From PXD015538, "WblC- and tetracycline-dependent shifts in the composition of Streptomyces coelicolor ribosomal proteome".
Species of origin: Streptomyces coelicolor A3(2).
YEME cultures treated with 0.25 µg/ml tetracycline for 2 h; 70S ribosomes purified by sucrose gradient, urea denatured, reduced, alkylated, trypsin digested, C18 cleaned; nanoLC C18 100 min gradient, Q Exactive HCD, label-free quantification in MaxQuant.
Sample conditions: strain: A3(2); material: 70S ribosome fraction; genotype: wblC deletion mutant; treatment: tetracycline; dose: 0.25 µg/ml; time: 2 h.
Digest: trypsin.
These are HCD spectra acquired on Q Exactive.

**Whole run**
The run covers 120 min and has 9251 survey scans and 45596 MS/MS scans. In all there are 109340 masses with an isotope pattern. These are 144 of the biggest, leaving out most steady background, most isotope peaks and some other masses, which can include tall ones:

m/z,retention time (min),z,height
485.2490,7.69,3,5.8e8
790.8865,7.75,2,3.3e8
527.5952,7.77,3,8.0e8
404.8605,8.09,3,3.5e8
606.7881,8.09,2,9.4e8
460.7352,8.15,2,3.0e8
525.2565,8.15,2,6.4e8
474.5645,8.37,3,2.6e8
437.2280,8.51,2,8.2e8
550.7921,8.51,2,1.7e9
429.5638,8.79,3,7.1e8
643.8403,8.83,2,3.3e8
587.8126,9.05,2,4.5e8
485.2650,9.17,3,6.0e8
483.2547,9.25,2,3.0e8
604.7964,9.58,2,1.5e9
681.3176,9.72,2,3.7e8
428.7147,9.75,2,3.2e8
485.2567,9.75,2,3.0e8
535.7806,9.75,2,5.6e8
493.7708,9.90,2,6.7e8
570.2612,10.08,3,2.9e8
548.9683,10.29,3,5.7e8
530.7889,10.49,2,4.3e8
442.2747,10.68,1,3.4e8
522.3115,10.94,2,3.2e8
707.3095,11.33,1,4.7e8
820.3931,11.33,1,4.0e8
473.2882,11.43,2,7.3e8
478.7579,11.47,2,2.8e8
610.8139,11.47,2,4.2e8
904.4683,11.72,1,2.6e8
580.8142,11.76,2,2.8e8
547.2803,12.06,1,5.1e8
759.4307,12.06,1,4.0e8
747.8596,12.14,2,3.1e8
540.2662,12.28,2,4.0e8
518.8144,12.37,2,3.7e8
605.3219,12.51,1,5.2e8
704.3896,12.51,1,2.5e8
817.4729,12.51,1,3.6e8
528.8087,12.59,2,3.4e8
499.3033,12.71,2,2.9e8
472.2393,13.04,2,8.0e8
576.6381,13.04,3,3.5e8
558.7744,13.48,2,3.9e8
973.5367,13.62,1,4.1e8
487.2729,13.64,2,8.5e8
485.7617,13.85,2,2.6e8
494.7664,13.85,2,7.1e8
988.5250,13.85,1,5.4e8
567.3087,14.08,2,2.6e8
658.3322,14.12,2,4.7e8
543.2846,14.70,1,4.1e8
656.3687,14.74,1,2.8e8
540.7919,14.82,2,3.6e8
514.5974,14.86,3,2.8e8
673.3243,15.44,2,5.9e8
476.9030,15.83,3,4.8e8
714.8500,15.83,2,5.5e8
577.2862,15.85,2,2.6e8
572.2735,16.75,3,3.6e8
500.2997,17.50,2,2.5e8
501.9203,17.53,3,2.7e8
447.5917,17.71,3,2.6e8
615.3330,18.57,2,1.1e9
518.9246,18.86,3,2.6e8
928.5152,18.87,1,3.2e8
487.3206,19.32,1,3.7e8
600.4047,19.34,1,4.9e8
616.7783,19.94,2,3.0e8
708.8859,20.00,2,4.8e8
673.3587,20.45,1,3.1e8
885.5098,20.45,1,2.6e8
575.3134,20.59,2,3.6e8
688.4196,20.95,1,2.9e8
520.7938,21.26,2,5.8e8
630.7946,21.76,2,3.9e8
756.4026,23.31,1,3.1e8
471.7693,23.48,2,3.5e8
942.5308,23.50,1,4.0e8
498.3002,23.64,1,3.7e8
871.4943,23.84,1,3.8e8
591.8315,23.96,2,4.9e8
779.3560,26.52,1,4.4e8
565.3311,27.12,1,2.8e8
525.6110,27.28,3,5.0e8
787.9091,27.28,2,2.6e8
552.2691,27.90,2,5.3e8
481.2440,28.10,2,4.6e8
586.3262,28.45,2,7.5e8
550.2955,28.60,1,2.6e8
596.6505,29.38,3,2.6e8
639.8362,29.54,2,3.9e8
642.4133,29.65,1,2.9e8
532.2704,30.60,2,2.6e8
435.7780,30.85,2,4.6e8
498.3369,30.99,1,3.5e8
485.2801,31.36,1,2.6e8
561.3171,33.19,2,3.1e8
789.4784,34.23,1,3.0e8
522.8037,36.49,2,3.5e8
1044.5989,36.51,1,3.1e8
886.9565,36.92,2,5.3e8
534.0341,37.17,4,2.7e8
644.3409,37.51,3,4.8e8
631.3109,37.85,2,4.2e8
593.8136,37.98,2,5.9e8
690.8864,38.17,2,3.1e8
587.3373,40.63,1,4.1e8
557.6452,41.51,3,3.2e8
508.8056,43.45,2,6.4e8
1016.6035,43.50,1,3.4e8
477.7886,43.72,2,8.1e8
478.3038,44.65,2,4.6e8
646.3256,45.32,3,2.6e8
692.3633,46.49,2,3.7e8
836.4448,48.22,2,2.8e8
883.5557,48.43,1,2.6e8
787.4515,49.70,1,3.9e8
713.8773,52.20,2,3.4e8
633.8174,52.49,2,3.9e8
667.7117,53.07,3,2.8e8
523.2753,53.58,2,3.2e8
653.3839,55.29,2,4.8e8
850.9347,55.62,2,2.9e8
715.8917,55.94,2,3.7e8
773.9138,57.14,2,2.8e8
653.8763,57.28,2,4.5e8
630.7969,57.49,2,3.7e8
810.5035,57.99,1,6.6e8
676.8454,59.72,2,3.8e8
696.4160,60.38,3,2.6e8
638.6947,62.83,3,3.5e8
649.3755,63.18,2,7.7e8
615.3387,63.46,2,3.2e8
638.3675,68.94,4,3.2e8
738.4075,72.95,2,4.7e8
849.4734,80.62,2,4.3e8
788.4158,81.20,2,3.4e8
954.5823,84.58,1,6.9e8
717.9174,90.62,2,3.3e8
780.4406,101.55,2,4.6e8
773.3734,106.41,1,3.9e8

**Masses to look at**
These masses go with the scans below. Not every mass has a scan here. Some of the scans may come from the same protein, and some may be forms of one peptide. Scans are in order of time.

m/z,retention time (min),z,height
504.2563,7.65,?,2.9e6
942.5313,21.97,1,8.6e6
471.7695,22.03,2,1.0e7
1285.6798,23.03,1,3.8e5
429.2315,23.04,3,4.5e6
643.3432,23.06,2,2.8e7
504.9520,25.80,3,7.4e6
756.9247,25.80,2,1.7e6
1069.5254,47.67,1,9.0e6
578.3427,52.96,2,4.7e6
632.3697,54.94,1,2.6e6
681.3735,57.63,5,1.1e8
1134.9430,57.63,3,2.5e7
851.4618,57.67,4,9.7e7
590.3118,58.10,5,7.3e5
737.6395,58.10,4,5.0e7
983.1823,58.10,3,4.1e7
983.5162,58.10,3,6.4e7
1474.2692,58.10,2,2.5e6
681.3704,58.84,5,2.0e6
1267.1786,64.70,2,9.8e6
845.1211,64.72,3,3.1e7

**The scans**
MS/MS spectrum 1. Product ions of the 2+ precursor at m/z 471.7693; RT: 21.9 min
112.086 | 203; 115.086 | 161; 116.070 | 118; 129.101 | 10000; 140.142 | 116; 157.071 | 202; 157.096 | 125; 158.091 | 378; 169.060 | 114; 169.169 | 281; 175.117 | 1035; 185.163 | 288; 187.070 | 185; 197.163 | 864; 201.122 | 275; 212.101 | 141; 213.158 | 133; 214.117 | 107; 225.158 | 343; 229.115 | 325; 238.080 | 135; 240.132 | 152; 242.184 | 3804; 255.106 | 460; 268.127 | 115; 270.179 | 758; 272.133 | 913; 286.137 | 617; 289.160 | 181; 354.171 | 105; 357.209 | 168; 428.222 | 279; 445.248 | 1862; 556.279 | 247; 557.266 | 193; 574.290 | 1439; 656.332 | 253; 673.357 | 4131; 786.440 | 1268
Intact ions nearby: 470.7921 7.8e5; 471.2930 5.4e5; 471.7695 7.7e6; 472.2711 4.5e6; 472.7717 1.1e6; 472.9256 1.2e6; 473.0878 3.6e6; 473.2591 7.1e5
Peak annotations: 175.117 [y(1) +R] | 289.160 [y(2) +N] | 445.248 [y(4) +GV] | 574.290 [y(5) +E] | 673.357 [y(6) +V] | 786.440 [y(7) +L] | 157.096 [b(1) +(cam)-V] | 270.179 [b(2) +L] | 158.091 [y(1)-NH3] | 272.133 [y(2)-NH3] | 428.222 [y(4)-NH3] | 556.279 [y(5)-H2O] | 557.266 [y(5)-NH3] | 656.332 [y(6)-NH3] | 129.101 [a(1)] | 242.184 [a(2)] | 169.060 [int EG-H2O] | 185.163 [int LV-CO] | 187.070 [int EG] | 201.122 [int VE-CO] | 213.158 [int LV] | 214.117 [int VN] | 229.115 [int VE] | 268.127 [int VEG-H2O] | 286.137 [int VEG] | 112.086 [immonium R-NH3]
Possible peptides:
1. (cam)-VLVEGVNR, probability 0.90

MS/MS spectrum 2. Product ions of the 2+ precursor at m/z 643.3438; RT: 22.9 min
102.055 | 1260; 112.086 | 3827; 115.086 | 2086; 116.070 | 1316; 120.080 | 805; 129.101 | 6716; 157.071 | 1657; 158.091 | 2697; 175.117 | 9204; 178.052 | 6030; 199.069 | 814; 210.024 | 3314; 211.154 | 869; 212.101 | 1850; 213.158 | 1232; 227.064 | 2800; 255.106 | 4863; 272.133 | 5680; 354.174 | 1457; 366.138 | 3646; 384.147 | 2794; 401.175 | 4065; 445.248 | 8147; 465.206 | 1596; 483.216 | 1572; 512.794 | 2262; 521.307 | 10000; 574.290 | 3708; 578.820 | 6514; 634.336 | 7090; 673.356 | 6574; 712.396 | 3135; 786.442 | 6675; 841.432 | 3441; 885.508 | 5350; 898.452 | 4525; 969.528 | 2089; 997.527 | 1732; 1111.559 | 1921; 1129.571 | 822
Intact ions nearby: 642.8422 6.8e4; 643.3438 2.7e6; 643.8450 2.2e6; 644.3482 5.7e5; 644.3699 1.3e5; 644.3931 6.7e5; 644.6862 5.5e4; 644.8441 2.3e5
Compared with scan 1, the neutral mass is about 343.15 Da heavier. Shared peaks include that scan's y(1), y(4), y(5), y(6) and y(7).
Peak annotations: 175.117 [y(1) +R] | 445.248 [y(4) +GVN] | 574.290 [y(5) +E] | 673.356 [y(6) +V] | 786.442 [y(7) +L] | 885.508 [y(8) +V] | 521.307 [y(9)^2 +R] | 578.820 [y(10)^2 +D] | 401.175 [b(3) +EDR] | 712.396 [b(6) +VLV] | 841.432 [b(7) +E] | 898.452 [b(8) +G] | 997.527 [b(9) +V] | 1111.559 [b(10) +N] | 158.091 [y(1)-NH3] | 272.133 [y(2)-NH3] | 512.794 [y(9)-NH3^2] | 227.064 [b(2)-H2O] | 384.147 [b(3)-NH3] | 483.216 [b(4)-NH3] | 102.055 [a(1)] | 969.528 [a(9)] | 634.336 [parent-H2O^2] | 213.158 [int VL] | 112.086 [immonium R-NH3]
Possible peptides:
1. EDRVLVEGVNR, probability 0.99

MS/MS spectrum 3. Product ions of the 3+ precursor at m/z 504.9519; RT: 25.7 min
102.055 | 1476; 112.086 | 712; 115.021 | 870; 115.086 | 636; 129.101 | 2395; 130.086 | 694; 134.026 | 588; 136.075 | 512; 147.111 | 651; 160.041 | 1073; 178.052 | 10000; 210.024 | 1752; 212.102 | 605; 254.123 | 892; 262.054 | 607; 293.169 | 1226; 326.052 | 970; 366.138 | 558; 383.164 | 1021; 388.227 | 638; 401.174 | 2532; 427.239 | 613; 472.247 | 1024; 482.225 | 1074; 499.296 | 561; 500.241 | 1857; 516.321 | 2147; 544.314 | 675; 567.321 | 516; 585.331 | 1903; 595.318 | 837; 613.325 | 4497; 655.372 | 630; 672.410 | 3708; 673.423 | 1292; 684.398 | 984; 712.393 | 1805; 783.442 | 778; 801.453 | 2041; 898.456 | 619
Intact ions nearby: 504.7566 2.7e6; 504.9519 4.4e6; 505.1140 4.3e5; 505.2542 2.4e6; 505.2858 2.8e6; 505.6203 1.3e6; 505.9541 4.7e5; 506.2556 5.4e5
Compared with scan 2, this peptide measures about 227.16 Da heavier. The peaks in common include that scan's b(3), b(6) and b(8). Moved by the same mass: scan 2's y(4) to 672.410 (y(6) here), y(5) to 801.453 (y(7) here).
Peak annotations: 147.111 [y(1) +K] | 516.321 [y(4) +NRV] | 672.410 [y(6) +GV] | 801.453 [y(7) +E] | 401.174 [b(3) +EDR] | 500.241 [b(4) +V] | 613.325 [b(5) +L] | 712.393 [b(6) +V] | 898.456 [b(8) +EG] | 129.101 [y(1)-H2O] | 130.086 [y(1)-NH3] | 499.296 [y(4)-NH3] | 783.442 [y(7)-H2O] | 383.164 [b(3)-H2O] | 595.318 [b(5)-H2O] | 102.055 [a(1)] | 472.247 [a(4)] | 585.331 [a(5)] | 684.398 [a(6)] | 427.239 [int GVNR] | 112.086 [immonium R-NH3]
Possible peptides:
1. EDRVLVEGVNRVK, probability 0.99

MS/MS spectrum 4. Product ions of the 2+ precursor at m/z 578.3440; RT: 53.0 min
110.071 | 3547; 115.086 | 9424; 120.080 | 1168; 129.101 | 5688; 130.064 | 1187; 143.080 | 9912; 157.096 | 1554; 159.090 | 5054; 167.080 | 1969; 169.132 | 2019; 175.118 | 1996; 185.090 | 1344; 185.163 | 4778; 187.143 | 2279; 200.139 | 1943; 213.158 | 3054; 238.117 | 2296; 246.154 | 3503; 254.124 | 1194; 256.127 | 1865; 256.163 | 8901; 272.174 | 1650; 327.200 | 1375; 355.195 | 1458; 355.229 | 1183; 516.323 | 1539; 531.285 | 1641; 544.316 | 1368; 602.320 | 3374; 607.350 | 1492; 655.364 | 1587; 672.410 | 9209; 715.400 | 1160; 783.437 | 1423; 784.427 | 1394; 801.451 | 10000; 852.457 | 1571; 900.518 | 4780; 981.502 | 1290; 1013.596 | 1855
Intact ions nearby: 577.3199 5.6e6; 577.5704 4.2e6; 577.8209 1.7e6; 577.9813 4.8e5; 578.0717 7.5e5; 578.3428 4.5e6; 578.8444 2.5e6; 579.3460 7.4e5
Against scan 3, the neutral mass is about 357.16 Da lighter. Shared peaks include that scan's y(4), y(6) and y(7). Moved by the same mass: that scan's b(4) to 143.080 (b(1) here), b(5) to 256.163 (b(2) here), b(6) to 355.229 (b(3) here).
Peak annotations: 516.323 [y(4)] | 672.410 [y(6) +GV] | 801.451 [y(7) +E] | 900.518 [y(8) +V] | 1013.596 [y(9) +L] | 143.080 [b(1) +(carb)-V] | 256.163 [b(2) +L] | 355.229 [b(3) +V] | 129.101 [y(1)-H2O] | 783.437 [y(7)-H2O] | 784.427 [y(7)-NH3] | 115.086 [a(1)] | 157.096 [int GV] | 185.163 [int LV-CO] | 213.158 [int LV]
Possible peptides:
1. (carb)-VLVEGVNRVK, probability 0.85

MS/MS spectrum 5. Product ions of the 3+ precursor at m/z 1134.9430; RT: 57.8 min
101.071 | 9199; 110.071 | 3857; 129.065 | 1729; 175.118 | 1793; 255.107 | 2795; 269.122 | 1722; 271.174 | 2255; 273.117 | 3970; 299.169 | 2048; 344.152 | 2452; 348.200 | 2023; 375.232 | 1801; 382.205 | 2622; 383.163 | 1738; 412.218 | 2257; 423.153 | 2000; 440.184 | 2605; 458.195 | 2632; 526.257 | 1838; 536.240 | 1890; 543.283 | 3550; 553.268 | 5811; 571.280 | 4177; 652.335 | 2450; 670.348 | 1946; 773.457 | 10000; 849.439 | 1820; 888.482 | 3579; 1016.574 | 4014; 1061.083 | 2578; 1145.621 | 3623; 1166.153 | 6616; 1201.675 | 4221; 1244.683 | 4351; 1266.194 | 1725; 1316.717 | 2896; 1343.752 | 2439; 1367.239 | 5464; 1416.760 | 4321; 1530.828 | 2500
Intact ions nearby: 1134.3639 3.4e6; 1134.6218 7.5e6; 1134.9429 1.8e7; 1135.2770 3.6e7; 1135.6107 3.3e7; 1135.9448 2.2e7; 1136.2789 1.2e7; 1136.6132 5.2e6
Peak annotations: 175.118 [y(1) +R] | 375.232 [y(3) +VT] | 773.457 [y(7)] | 888.482 [y(8) +D] | 1016.574 [y(9) +K] | 1145.621 [y(10) +E] | 1244.683 [y(11) +V] | 1343.752 [y(12) +V] | 1061.083 [y(19)^2] | 1166.153 [y(21)^2 +PI] | 1201.675 [y(22)^2 +A] | 1266.194 [y(23)^2 +E] | 1316.717 [y(24)^2 +T] | 1367.239 [y(25)^2 +T] | 1416.760 [y(26)^2 +V] | 273.117 [b(3) +GSQ] | 344.152 [b(4) +A] | 458.195 [b(6) +GG] | 571.280 [b(7) +I] | 670.348 [b(8) +V] | 255.107 [b(3)-H2O] | 383.163 [b(5)-H2O] | 440.184 [b(6)-H2O] | 553.268 [b(7)-H2O] | 652.335 [b(8)-H2O] | 543.283 [a(7)] | 129.065 [int AG] | 299.169 [int AGGI] | 348.200 [int PIH] | 101.071 [immonium Q] | 110.071 [immonium H]
Possible peptides:
1. GSQAGGIVTTEAPIHVSNVQLVVEKDGNKVVTR, probability 0.99

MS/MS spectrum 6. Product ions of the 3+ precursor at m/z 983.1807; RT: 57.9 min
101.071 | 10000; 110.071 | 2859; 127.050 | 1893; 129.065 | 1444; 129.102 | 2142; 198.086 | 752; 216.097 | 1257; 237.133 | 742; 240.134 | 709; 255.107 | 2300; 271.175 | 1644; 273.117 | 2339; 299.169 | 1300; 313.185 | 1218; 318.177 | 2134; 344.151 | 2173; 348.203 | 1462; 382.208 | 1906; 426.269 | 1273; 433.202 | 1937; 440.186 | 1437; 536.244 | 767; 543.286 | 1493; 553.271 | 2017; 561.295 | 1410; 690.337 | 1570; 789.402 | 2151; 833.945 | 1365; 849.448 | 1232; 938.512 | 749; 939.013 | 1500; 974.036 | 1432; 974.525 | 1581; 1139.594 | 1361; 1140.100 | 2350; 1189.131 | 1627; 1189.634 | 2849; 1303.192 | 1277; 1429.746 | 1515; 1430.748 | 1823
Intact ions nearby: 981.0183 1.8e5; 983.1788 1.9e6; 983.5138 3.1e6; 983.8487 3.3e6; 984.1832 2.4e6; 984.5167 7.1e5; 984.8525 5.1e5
Against scan 5, the neutral mass is about 455.29 Da lighter. The peaks in common include scan 5's b(3) and b(4). Moved by the same mass: that scan's y(7) to 318.177 (y(3) here), y(8) to 433.202 (y(4) here), y(9) to 561.295 (y(5) here), y(10) to 690.337 (y(6) here), y(11) to 789.402 (y(7) here).
Peak annotations: 318.177 [y(3) +GNK] | 433.202 [y(4) +D] | 561.295 [y(5) +K] | 690.337 [y(6) +E] | 789.402 [y(7) +V] | 1429.746 [y(13)] | 938.512 [y(17)^2] | 974.036 [y(18)^2 +A] | 1139.594 [y(21)^2 +TTE] | 1189.131 [y(22)^2 +V] | 273.117 [b(3) +GSQ] | 344.151 [b(4) +A] | 129.102 [y(1)-H2O] | 543.286 [y(5)-H2O] | 127.050 [b(2)-H2O] | 255.107 [b(3)-H2O] | 440.186 [b(6)-H2O] | 553.271 [b(7)-H2O] | 129.065 [int AG] | 198.086 [int SQ-H2O] | 216.097 [int SQ] | 237.133 [int HV] | 299.169 [int AGGI] | 348.203 [int PIH] | 101.071 [immonium Q] | 110.071 [immonium H] | 939.013 [y(17)^2 iso1] | 1140.100 [y(21)^2 iso1] | 1189.634 [y(22)^2 iso1] | 1430.748 [y(13) iso1]
Possible peptides:
1. GSQAGGIVTTEAPIHVSNVQLVVEKDGNK, probability 0.90

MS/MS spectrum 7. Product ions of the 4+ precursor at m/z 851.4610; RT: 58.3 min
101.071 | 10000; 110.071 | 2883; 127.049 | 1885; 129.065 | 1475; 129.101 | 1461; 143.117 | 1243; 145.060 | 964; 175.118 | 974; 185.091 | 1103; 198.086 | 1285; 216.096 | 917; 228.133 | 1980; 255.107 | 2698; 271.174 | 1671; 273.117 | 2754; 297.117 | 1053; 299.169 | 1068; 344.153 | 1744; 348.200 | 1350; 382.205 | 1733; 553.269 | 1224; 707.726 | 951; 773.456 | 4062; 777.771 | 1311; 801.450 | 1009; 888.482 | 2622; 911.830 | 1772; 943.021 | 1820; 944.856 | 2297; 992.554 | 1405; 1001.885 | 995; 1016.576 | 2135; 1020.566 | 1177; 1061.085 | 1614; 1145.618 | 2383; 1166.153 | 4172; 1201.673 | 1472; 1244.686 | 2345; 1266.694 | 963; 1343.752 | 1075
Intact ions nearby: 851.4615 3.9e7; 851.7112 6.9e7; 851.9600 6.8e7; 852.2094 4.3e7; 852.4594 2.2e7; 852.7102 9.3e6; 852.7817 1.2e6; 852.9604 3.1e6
The same neutral mass as scan 5, in a different charge state. Recurring here: scan 5's y(8), y(9), y(10), y(11), y(12), y(19)^2, y(21)^2 and y(22)^2.
Peak annotations: 175.118 [y(1) +R] | 773.456 [y(7)] | 888.482 [y(8) +D] | 1016.576 [y(9) +K] | 1145.618 [y(10) +E] | 1244.686 [y(11) +V] | 1343.752 [y(12) +V] | 943.021 [y(17)^2] | 992.554 [y(18)^2 +V] | 1061.085 [y(19)^2 +H] | 707.726 [y(19)^3] | 1166.153 [y(21)^2 +PI] | 777.771 [y(21)^3] | 1201.673 [y(22)^2 +A] | 801.450 [y(22)^3] | 911.830 [y(25)^3 +TTE] | 944.856 [y(26)^3 +V] | 1020.566 [y(29)^3 +GGI] | 145.060 [b(2) +GS] | 273.117 [b(3) +Q] | 344.153 [b(4) +A] | 127.049 [b(2)-H2O] | 255.107 [b(3)-H2O] | 553.269 [b(7)-H2O] | 129.065 [int AG] | 198.086 [int SQ-H2O] | 216.096 [int SQ] | 228.133 [int VQ] | 299.169 [int AGGI] | 348.200 [int PIH] | 101.071 [immonium Q] | 110.071 [immonium H]
Possible peptides:
1. GSQAGGIVTTEAPIHVSNVQLVVEKDGNKVVTR, probability 0.99

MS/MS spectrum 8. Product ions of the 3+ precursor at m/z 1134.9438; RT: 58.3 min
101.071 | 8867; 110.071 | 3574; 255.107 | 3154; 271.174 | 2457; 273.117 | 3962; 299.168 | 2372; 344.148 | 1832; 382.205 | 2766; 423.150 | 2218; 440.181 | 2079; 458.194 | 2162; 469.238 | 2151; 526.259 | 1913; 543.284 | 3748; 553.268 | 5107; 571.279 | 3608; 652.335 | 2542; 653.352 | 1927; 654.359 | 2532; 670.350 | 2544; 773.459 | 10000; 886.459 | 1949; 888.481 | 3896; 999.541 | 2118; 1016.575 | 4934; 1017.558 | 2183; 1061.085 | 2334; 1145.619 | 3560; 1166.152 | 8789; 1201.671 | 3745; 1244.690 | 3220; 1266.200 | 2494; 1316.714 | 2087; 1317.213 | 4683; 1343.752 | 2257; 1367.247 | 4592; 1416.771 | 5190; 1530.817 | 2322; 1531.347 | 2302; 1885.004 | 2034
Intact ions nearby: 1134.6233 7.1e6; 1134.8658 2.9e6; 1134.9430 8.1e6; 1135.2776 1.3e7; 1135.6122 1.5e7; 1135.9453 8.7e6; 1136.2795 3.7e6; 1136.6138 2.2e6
The same precursor as scan 5. Shared peaks include scan 5's y(12), y(19)^2, y(21)^2, y(22)^2, y(23)^2, y(24)^2, y(25)^2 and y(26)^2.
Peak annotations: 773.459 [y(7)] | 888.481 [y(8) +D] | 1016.575 [y(9) +K] | 1145.619 [y(10) +E] | 1244.690 [y(11) +V] | 1343.752 [y(12) +V] | 1061.085 [y(19)^2] | 1166.152 [y(21)^2 +PI] | 1201.671 [y(22)^2 +A] | 1266.200 [y(23)^2 +E] | 1316.714 [y(24)^2 +T] | 1367.247 [y(25)^2 +T] | 1416.771 [y(26)^2 +V] | 273.117 [b(3) +GSQ] | 458.194 [b(6) +AGG] | 571.279 [b(7) +I] | 670.350 [b(8) +V] | 999.541 [y(9)-NH3] | 255.107 [b(3)-H2O] | 440.181 [b(6)-H2O] | 553.268 [b(7)-H2O] | 652.335 [b(8)-H2O] | 543.284 [a(7)] | 299.168 [int AGGI] | 101.071 [immonium Q] | 110.071 [immonium H] | 1317.213 [y(24)^2 iso1]
Possible peptides:
1. GSQAGGIVTTEAPIHVSNVQLVVEKDGNKVVTR, probability 0.90

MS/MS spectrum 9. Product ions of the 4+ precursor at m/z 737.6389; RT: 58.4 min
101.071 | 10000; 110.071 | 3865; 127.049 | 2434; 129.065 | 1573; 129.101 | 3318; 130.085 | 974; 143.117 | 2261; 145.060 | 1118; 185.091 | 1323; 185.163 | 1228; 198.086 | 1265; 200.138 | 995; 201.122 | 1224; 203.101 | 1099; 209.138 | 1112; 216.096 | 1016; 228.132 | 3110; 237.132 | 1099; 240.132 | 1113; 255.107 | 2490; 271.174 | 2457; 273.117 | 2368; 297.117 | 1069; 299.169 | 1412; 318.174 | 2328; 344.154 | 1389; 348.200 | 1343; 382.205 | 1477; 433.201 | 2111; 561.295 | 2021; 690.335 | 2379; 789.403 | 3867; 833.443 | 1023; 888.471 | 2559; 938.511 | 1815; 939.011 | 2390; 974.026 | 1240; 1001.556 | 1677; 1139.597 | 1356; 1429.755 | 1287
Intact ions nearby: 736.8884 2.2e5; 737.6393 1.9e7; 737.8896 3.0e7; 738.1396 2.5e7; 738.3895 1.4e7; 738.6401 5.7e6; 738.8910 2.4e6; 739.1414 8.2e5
The same neutral mass as scan 6, at another charge. The peaks in common include scan 6's y(4), y(5), y(6), y(7), y(13), y(17)^2, y(18)^2 and y(21)^2.
Peak annotations: 318.174 [y(3) +GNK] | 433.201 [y(4) +D] | 561.295 [y(5) +K] | 690.335 [y(6) +E] | 789.403 [y(7) +V] | 888.471 [y(8) +V] | 1001.556 [y(9) +L] | 1429.755 [y(13)] | 833.443 [y(15)^2 +HV] | 938.511 [y(17)^2 +PI] | 974.026 [y(18)^2 +A] | 1139.597 [y(21)^2 +TTE] | 145.060 [b(2) +GS] | 273.117 [b(3) +Q] | 344.154 [b(4) +A] | 129.101 [y(1)-H2O] | 130.085 [y(1)-NH3] | 127.049 [b(2)-H2O] | 255.107 [b(3)-H2O] | 129.065 [int AG] | 185.091 [int TT-H2O] | 198.086 [int SQ-H2O] | 200.138 [int VQ-CO] | 201.122 [int VT] | 203.101 [int TT] | 209.138 [int HV-CO] | 216.096 [int SQ] | 228.132 [int VQ] | 237.132 [int HV] | 299.169 [int AGGI] | 348.200 [int PIH] | 101.071 [immonium Q] | 110.071 [immonium H] | 939.011 [y(17)^2 iso1]
Possible peptides:
1. GSQAGGIVTTEAPIHVSNVQLVVEKDGNK, probability 0.99

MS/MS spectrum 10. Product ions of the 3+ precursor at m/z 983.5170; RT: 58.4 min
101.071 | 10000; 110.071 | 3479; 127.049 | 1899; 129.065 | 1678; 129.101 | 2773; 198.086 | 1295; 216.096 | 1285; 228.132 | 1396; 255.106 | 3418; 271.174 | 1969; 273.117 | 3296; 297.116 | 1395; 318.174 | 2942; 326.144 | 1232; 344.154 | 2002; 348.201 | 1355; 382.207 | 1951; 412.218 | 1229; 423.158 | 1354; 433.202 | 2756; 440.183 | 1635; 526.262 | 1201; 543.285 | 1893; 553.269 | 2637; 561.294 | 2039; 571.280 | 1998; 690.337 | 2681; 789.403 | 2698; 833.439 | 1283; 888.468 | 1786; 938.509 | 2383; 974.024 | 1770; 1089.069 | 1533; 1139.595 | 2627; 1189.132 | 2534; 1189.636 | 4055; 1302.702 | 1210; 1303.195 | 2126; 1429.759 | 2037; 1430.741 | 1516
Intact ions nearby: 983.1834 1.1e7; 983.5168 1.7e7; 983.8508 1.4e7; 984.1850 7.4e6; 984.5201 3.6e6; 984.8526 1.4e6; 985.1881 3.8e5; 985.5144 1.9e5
Peak annotations: 318.174 [y(3) +GNK] | 433.202 [y(4) +D] | 561.294 [y(5) +K] | 690.337 [y(6) +E] | 789.403 [y(7) +V] | 888.468 [y(8) +V] | 1429.759 [y(13)] | 833.439 [y(15)^2 +HV] | 938.509 [y(17)^2 +PI] | 974.024 [y(18)^2 +A] | 1089.069 [y(20)^2 +TE] | 1139.595 [y(21)^2 +T] | 1189.132 [y(22)^2 +V] | 1302.702 [y(25)^2 +GGI] | 273.117 [b(3) +GSQ] | 344.154 [b(4) +A] | 571.280 [b(7) +GGI] | 129.101 [y(1)-H2O] | 543.285 [y(5)-H2O] | 127.049 [b(2)-H2O] | 255.106 [b(3)-H2O] | 326.144 [b(4)-H2O] | 440.183 [b(6)-H2O] | 553.269 [b(7)-H2O] | 129.065 [int AG] | 198.086 [int SQ-H2O] | 216.096 [int SQ] | 228.132 [int VQ] | 348.201 [int PIH] | 101.071 [immonium Q] | 110.071 [immonium H] | 1189.636 [y(22)^2 iso1] | 1303.195 [y(25)^2 iso1]
Possible peptides:
1. GSQAGGIVTTEAPIHVSNVQLVVEKDGNK isolated at M+1, probability 0.99

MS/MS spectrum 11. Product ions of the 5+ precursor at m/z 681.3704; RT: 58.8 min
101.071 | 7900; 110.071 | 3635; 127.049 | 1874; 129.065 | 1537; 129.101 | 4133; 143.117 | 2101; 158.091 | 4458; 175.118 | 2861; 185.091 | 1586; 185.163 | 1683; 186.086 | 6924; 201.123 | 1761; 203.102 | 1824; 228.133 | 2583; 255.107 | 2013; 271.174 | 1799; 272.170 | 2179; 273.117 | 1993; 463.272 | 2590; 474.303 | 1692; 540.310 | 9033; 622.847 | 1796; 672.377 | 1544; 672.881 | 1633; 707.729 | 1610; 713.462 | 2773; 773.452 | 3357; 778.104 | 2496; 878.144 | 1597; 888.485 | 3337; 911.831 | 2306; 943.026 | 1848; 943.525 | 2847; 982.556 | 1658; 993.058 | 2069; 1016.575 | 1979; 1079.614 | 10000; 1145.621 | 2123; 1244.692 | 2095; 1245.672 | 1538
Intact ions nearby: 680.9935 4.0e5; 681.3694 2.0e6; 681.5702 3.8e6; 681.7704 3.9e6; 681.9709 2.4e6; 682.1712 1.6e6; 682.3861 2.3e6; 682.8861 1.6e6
Same neutral mass as scan 7, in a different charge state. Shared peaks include that scan's y(7), y(8), y(9), y(10), y(11), y(17)^2, y(19)^3 and y(25)^3.
Peak annotations: 175.118 [y(1) +R] | 474.303 [y(4) +VVT] | 773.452 [y(7) +GNK] | 888.485 [y(8) +D] | 1016.575 [y(9) +K] | 1145.621 [y(10) +E] | 1244.692 [y(11) +V] | 622.847 [y(11)^2] | 672.377 [y(12)^2 +V] | 943.026 [y(17)^2] | 707.729 [y(19)^3 +HV] | 878.144 [y(24)^3] | 911.831 [y(25)^3 +T] | 982.556 [y(27)^3 +IV] | 273.117 [b(3) +GSQ] | 158.091 [y(1)-NH3] | 127.049 [b(2)-H2O] | 255.107 [b(3)-H2O] | 186.086 [int AGG] | 228.133 [int GGI] | 101.071 [immonium Q] | 110.071 [immonium H] | 672.881 [y(12)^2 iso1] | 943.525 [y(17)^2 iso1]
Possible peptides:
1. GSQAGGIVTTEAPIHVSNVQLVVEKDGNKVVTR, probability 0.90

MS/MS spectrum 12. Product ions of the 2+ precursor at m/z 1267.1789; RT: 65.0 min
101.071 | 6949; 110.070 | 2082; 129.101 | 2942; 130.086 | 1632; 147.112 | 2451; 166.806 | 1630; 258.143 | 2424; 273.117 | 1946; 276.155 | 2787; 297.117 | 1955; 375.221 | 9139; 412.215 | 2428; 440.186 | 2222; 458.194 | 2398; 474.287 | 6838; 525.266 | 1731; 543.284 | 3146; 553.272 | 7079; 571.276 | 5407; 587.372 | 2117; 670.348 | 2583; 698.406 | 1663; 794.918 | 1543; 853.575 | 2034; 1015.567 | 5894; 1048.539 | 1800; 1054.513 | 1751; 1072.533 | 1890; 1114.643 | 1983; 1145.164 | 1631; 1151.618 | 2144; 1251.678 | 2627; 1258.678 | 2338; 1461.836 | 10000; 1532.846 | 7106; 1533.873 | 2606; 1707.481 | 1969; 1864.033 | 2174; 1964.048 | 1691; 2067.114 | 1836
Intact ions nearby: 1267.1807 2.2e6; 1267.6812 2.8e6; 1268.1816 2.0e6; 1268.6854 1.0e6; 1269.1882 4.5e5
Relative to scan 6, this peptide measures about 414.18 Da lighter. Recurring here: that scan's b(3). Shifted by that mass: that scan's y(5) to 147.112 (y(1) here), y(6) to 276.155 (y(2) here), y(7) to 375.221 (y(3) here), y(13) to 1015.567 (y(9) here).
Peak annotations: 147.112 [y(1) +K] | 276.155 [y(2) +E] | 375.221 [y(3) +V] | 474.287 [y(4) +V] | 587.372 [y(5) +L] | 1015.567 [y(9)] | 1114.643 [y(10) +V] | 1251.678 [y(11) +H] | 1461.836 [y(13) +PI] | 1532.846 [y(14) +A] | 1864.033 [y(17) +TTE] | 273.117 [b(3) +GSQ] | 458.194 [b(6) +AGG] | 571.276 [b(7) +I] | 670.348 [b(8) +V] | 1072.533 [b(12)] | 129.101 [y(1)-H2O] | 130.086 [y(1)-NH3] | 258.143 [y(2)-H2O] | 698.406 [y(6)-NH3] | 440.186 [b(6)-H2O] | 553.272 [b(7)-H2O] | 1054.513 [b(12)-H2O] | 543.284 [a(7)] | 1258.678 [parent-NH3^2] | 101.071 [immonium Q] | 110.070 [immonium H]
Possible peptides:
1. GSQAGGIVTTEAPIHVSNVQLVVEK, probability 0.99

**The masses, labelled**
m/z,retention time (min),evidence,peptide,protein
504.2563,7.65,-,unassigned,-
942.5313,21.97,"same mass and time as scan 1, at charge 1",(cam)-VLVEGVNR,rplX
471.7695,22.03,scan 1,(cam)-VLVEGVNR,rplX
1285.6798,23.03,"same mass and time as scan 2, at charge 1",EDRVLVEGVNR,rplX
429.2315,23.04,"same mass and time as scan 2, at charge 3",EDRVLVEGVNR,rplX
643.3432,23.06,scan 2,EDRVLVEGVNR,rplX
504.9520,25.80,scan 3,EDRVLVEGVNRVK,rplX
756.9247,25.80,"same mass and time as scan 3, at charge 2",EDRVLVEGVNRVK,rplX
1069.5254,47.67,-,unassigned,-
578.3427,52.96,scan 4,(carb)-VLVEGVNRVK,rplX
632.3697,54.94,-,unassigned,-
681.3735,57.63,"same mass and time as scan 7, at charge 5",GSQAGGIVTTEAPIHVSNVQLVVEKDGNKVVTR,rplX
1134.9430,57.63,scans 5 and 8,GSQAGGIVTTEAPIHVSNVQLVVEKDGNKVVTR,rplX
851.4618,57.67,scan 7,GSQAGGIVTTEAPIHVSNVQLVVEKDGNKVVTR,rplX
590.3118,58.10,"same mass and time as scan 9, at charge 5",GSQAGGIVTTEAPIHVSNVQLVVEKDGNK,rplX
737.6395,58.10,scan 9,GSQAGGIVTTEAPIHVSNVQLVVEKDGNK,rplX
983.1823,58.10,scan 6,GSQAGGIVTTEAPIHVSNVQLVVEKDGNK,rplX
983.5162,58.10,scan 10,GSQAGGIVTTEAPIHVSNVQLVVEKDGNK isolated at M+1,rplX
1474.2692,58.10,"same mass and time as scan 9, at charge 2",GSQAGGIVTTEAPIHVSNVQLVVEKDGNK,rplX
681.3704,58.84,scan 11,GSQAGGIVTTEAPIHVSNVQLVVEKDGNKVVTR,rplX
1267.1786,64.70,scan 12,GSQAGGIVTTEAPIHVSNVQLVVEK,rplX
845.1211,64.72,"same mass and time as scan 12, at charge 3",GSQAGGIVTTEAPIHVSNVQLVVEK,rplX

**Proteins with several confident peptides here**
- Scans 1, 2, 3, 4, 5, 6, 7, 8, 9, 10, 11 and 12: 7 peptides of Large ribosomal subunit protein uL24 (rplX, Q9L0C9). These scans cover residues 30-42 and 53-85 of its 107 residues.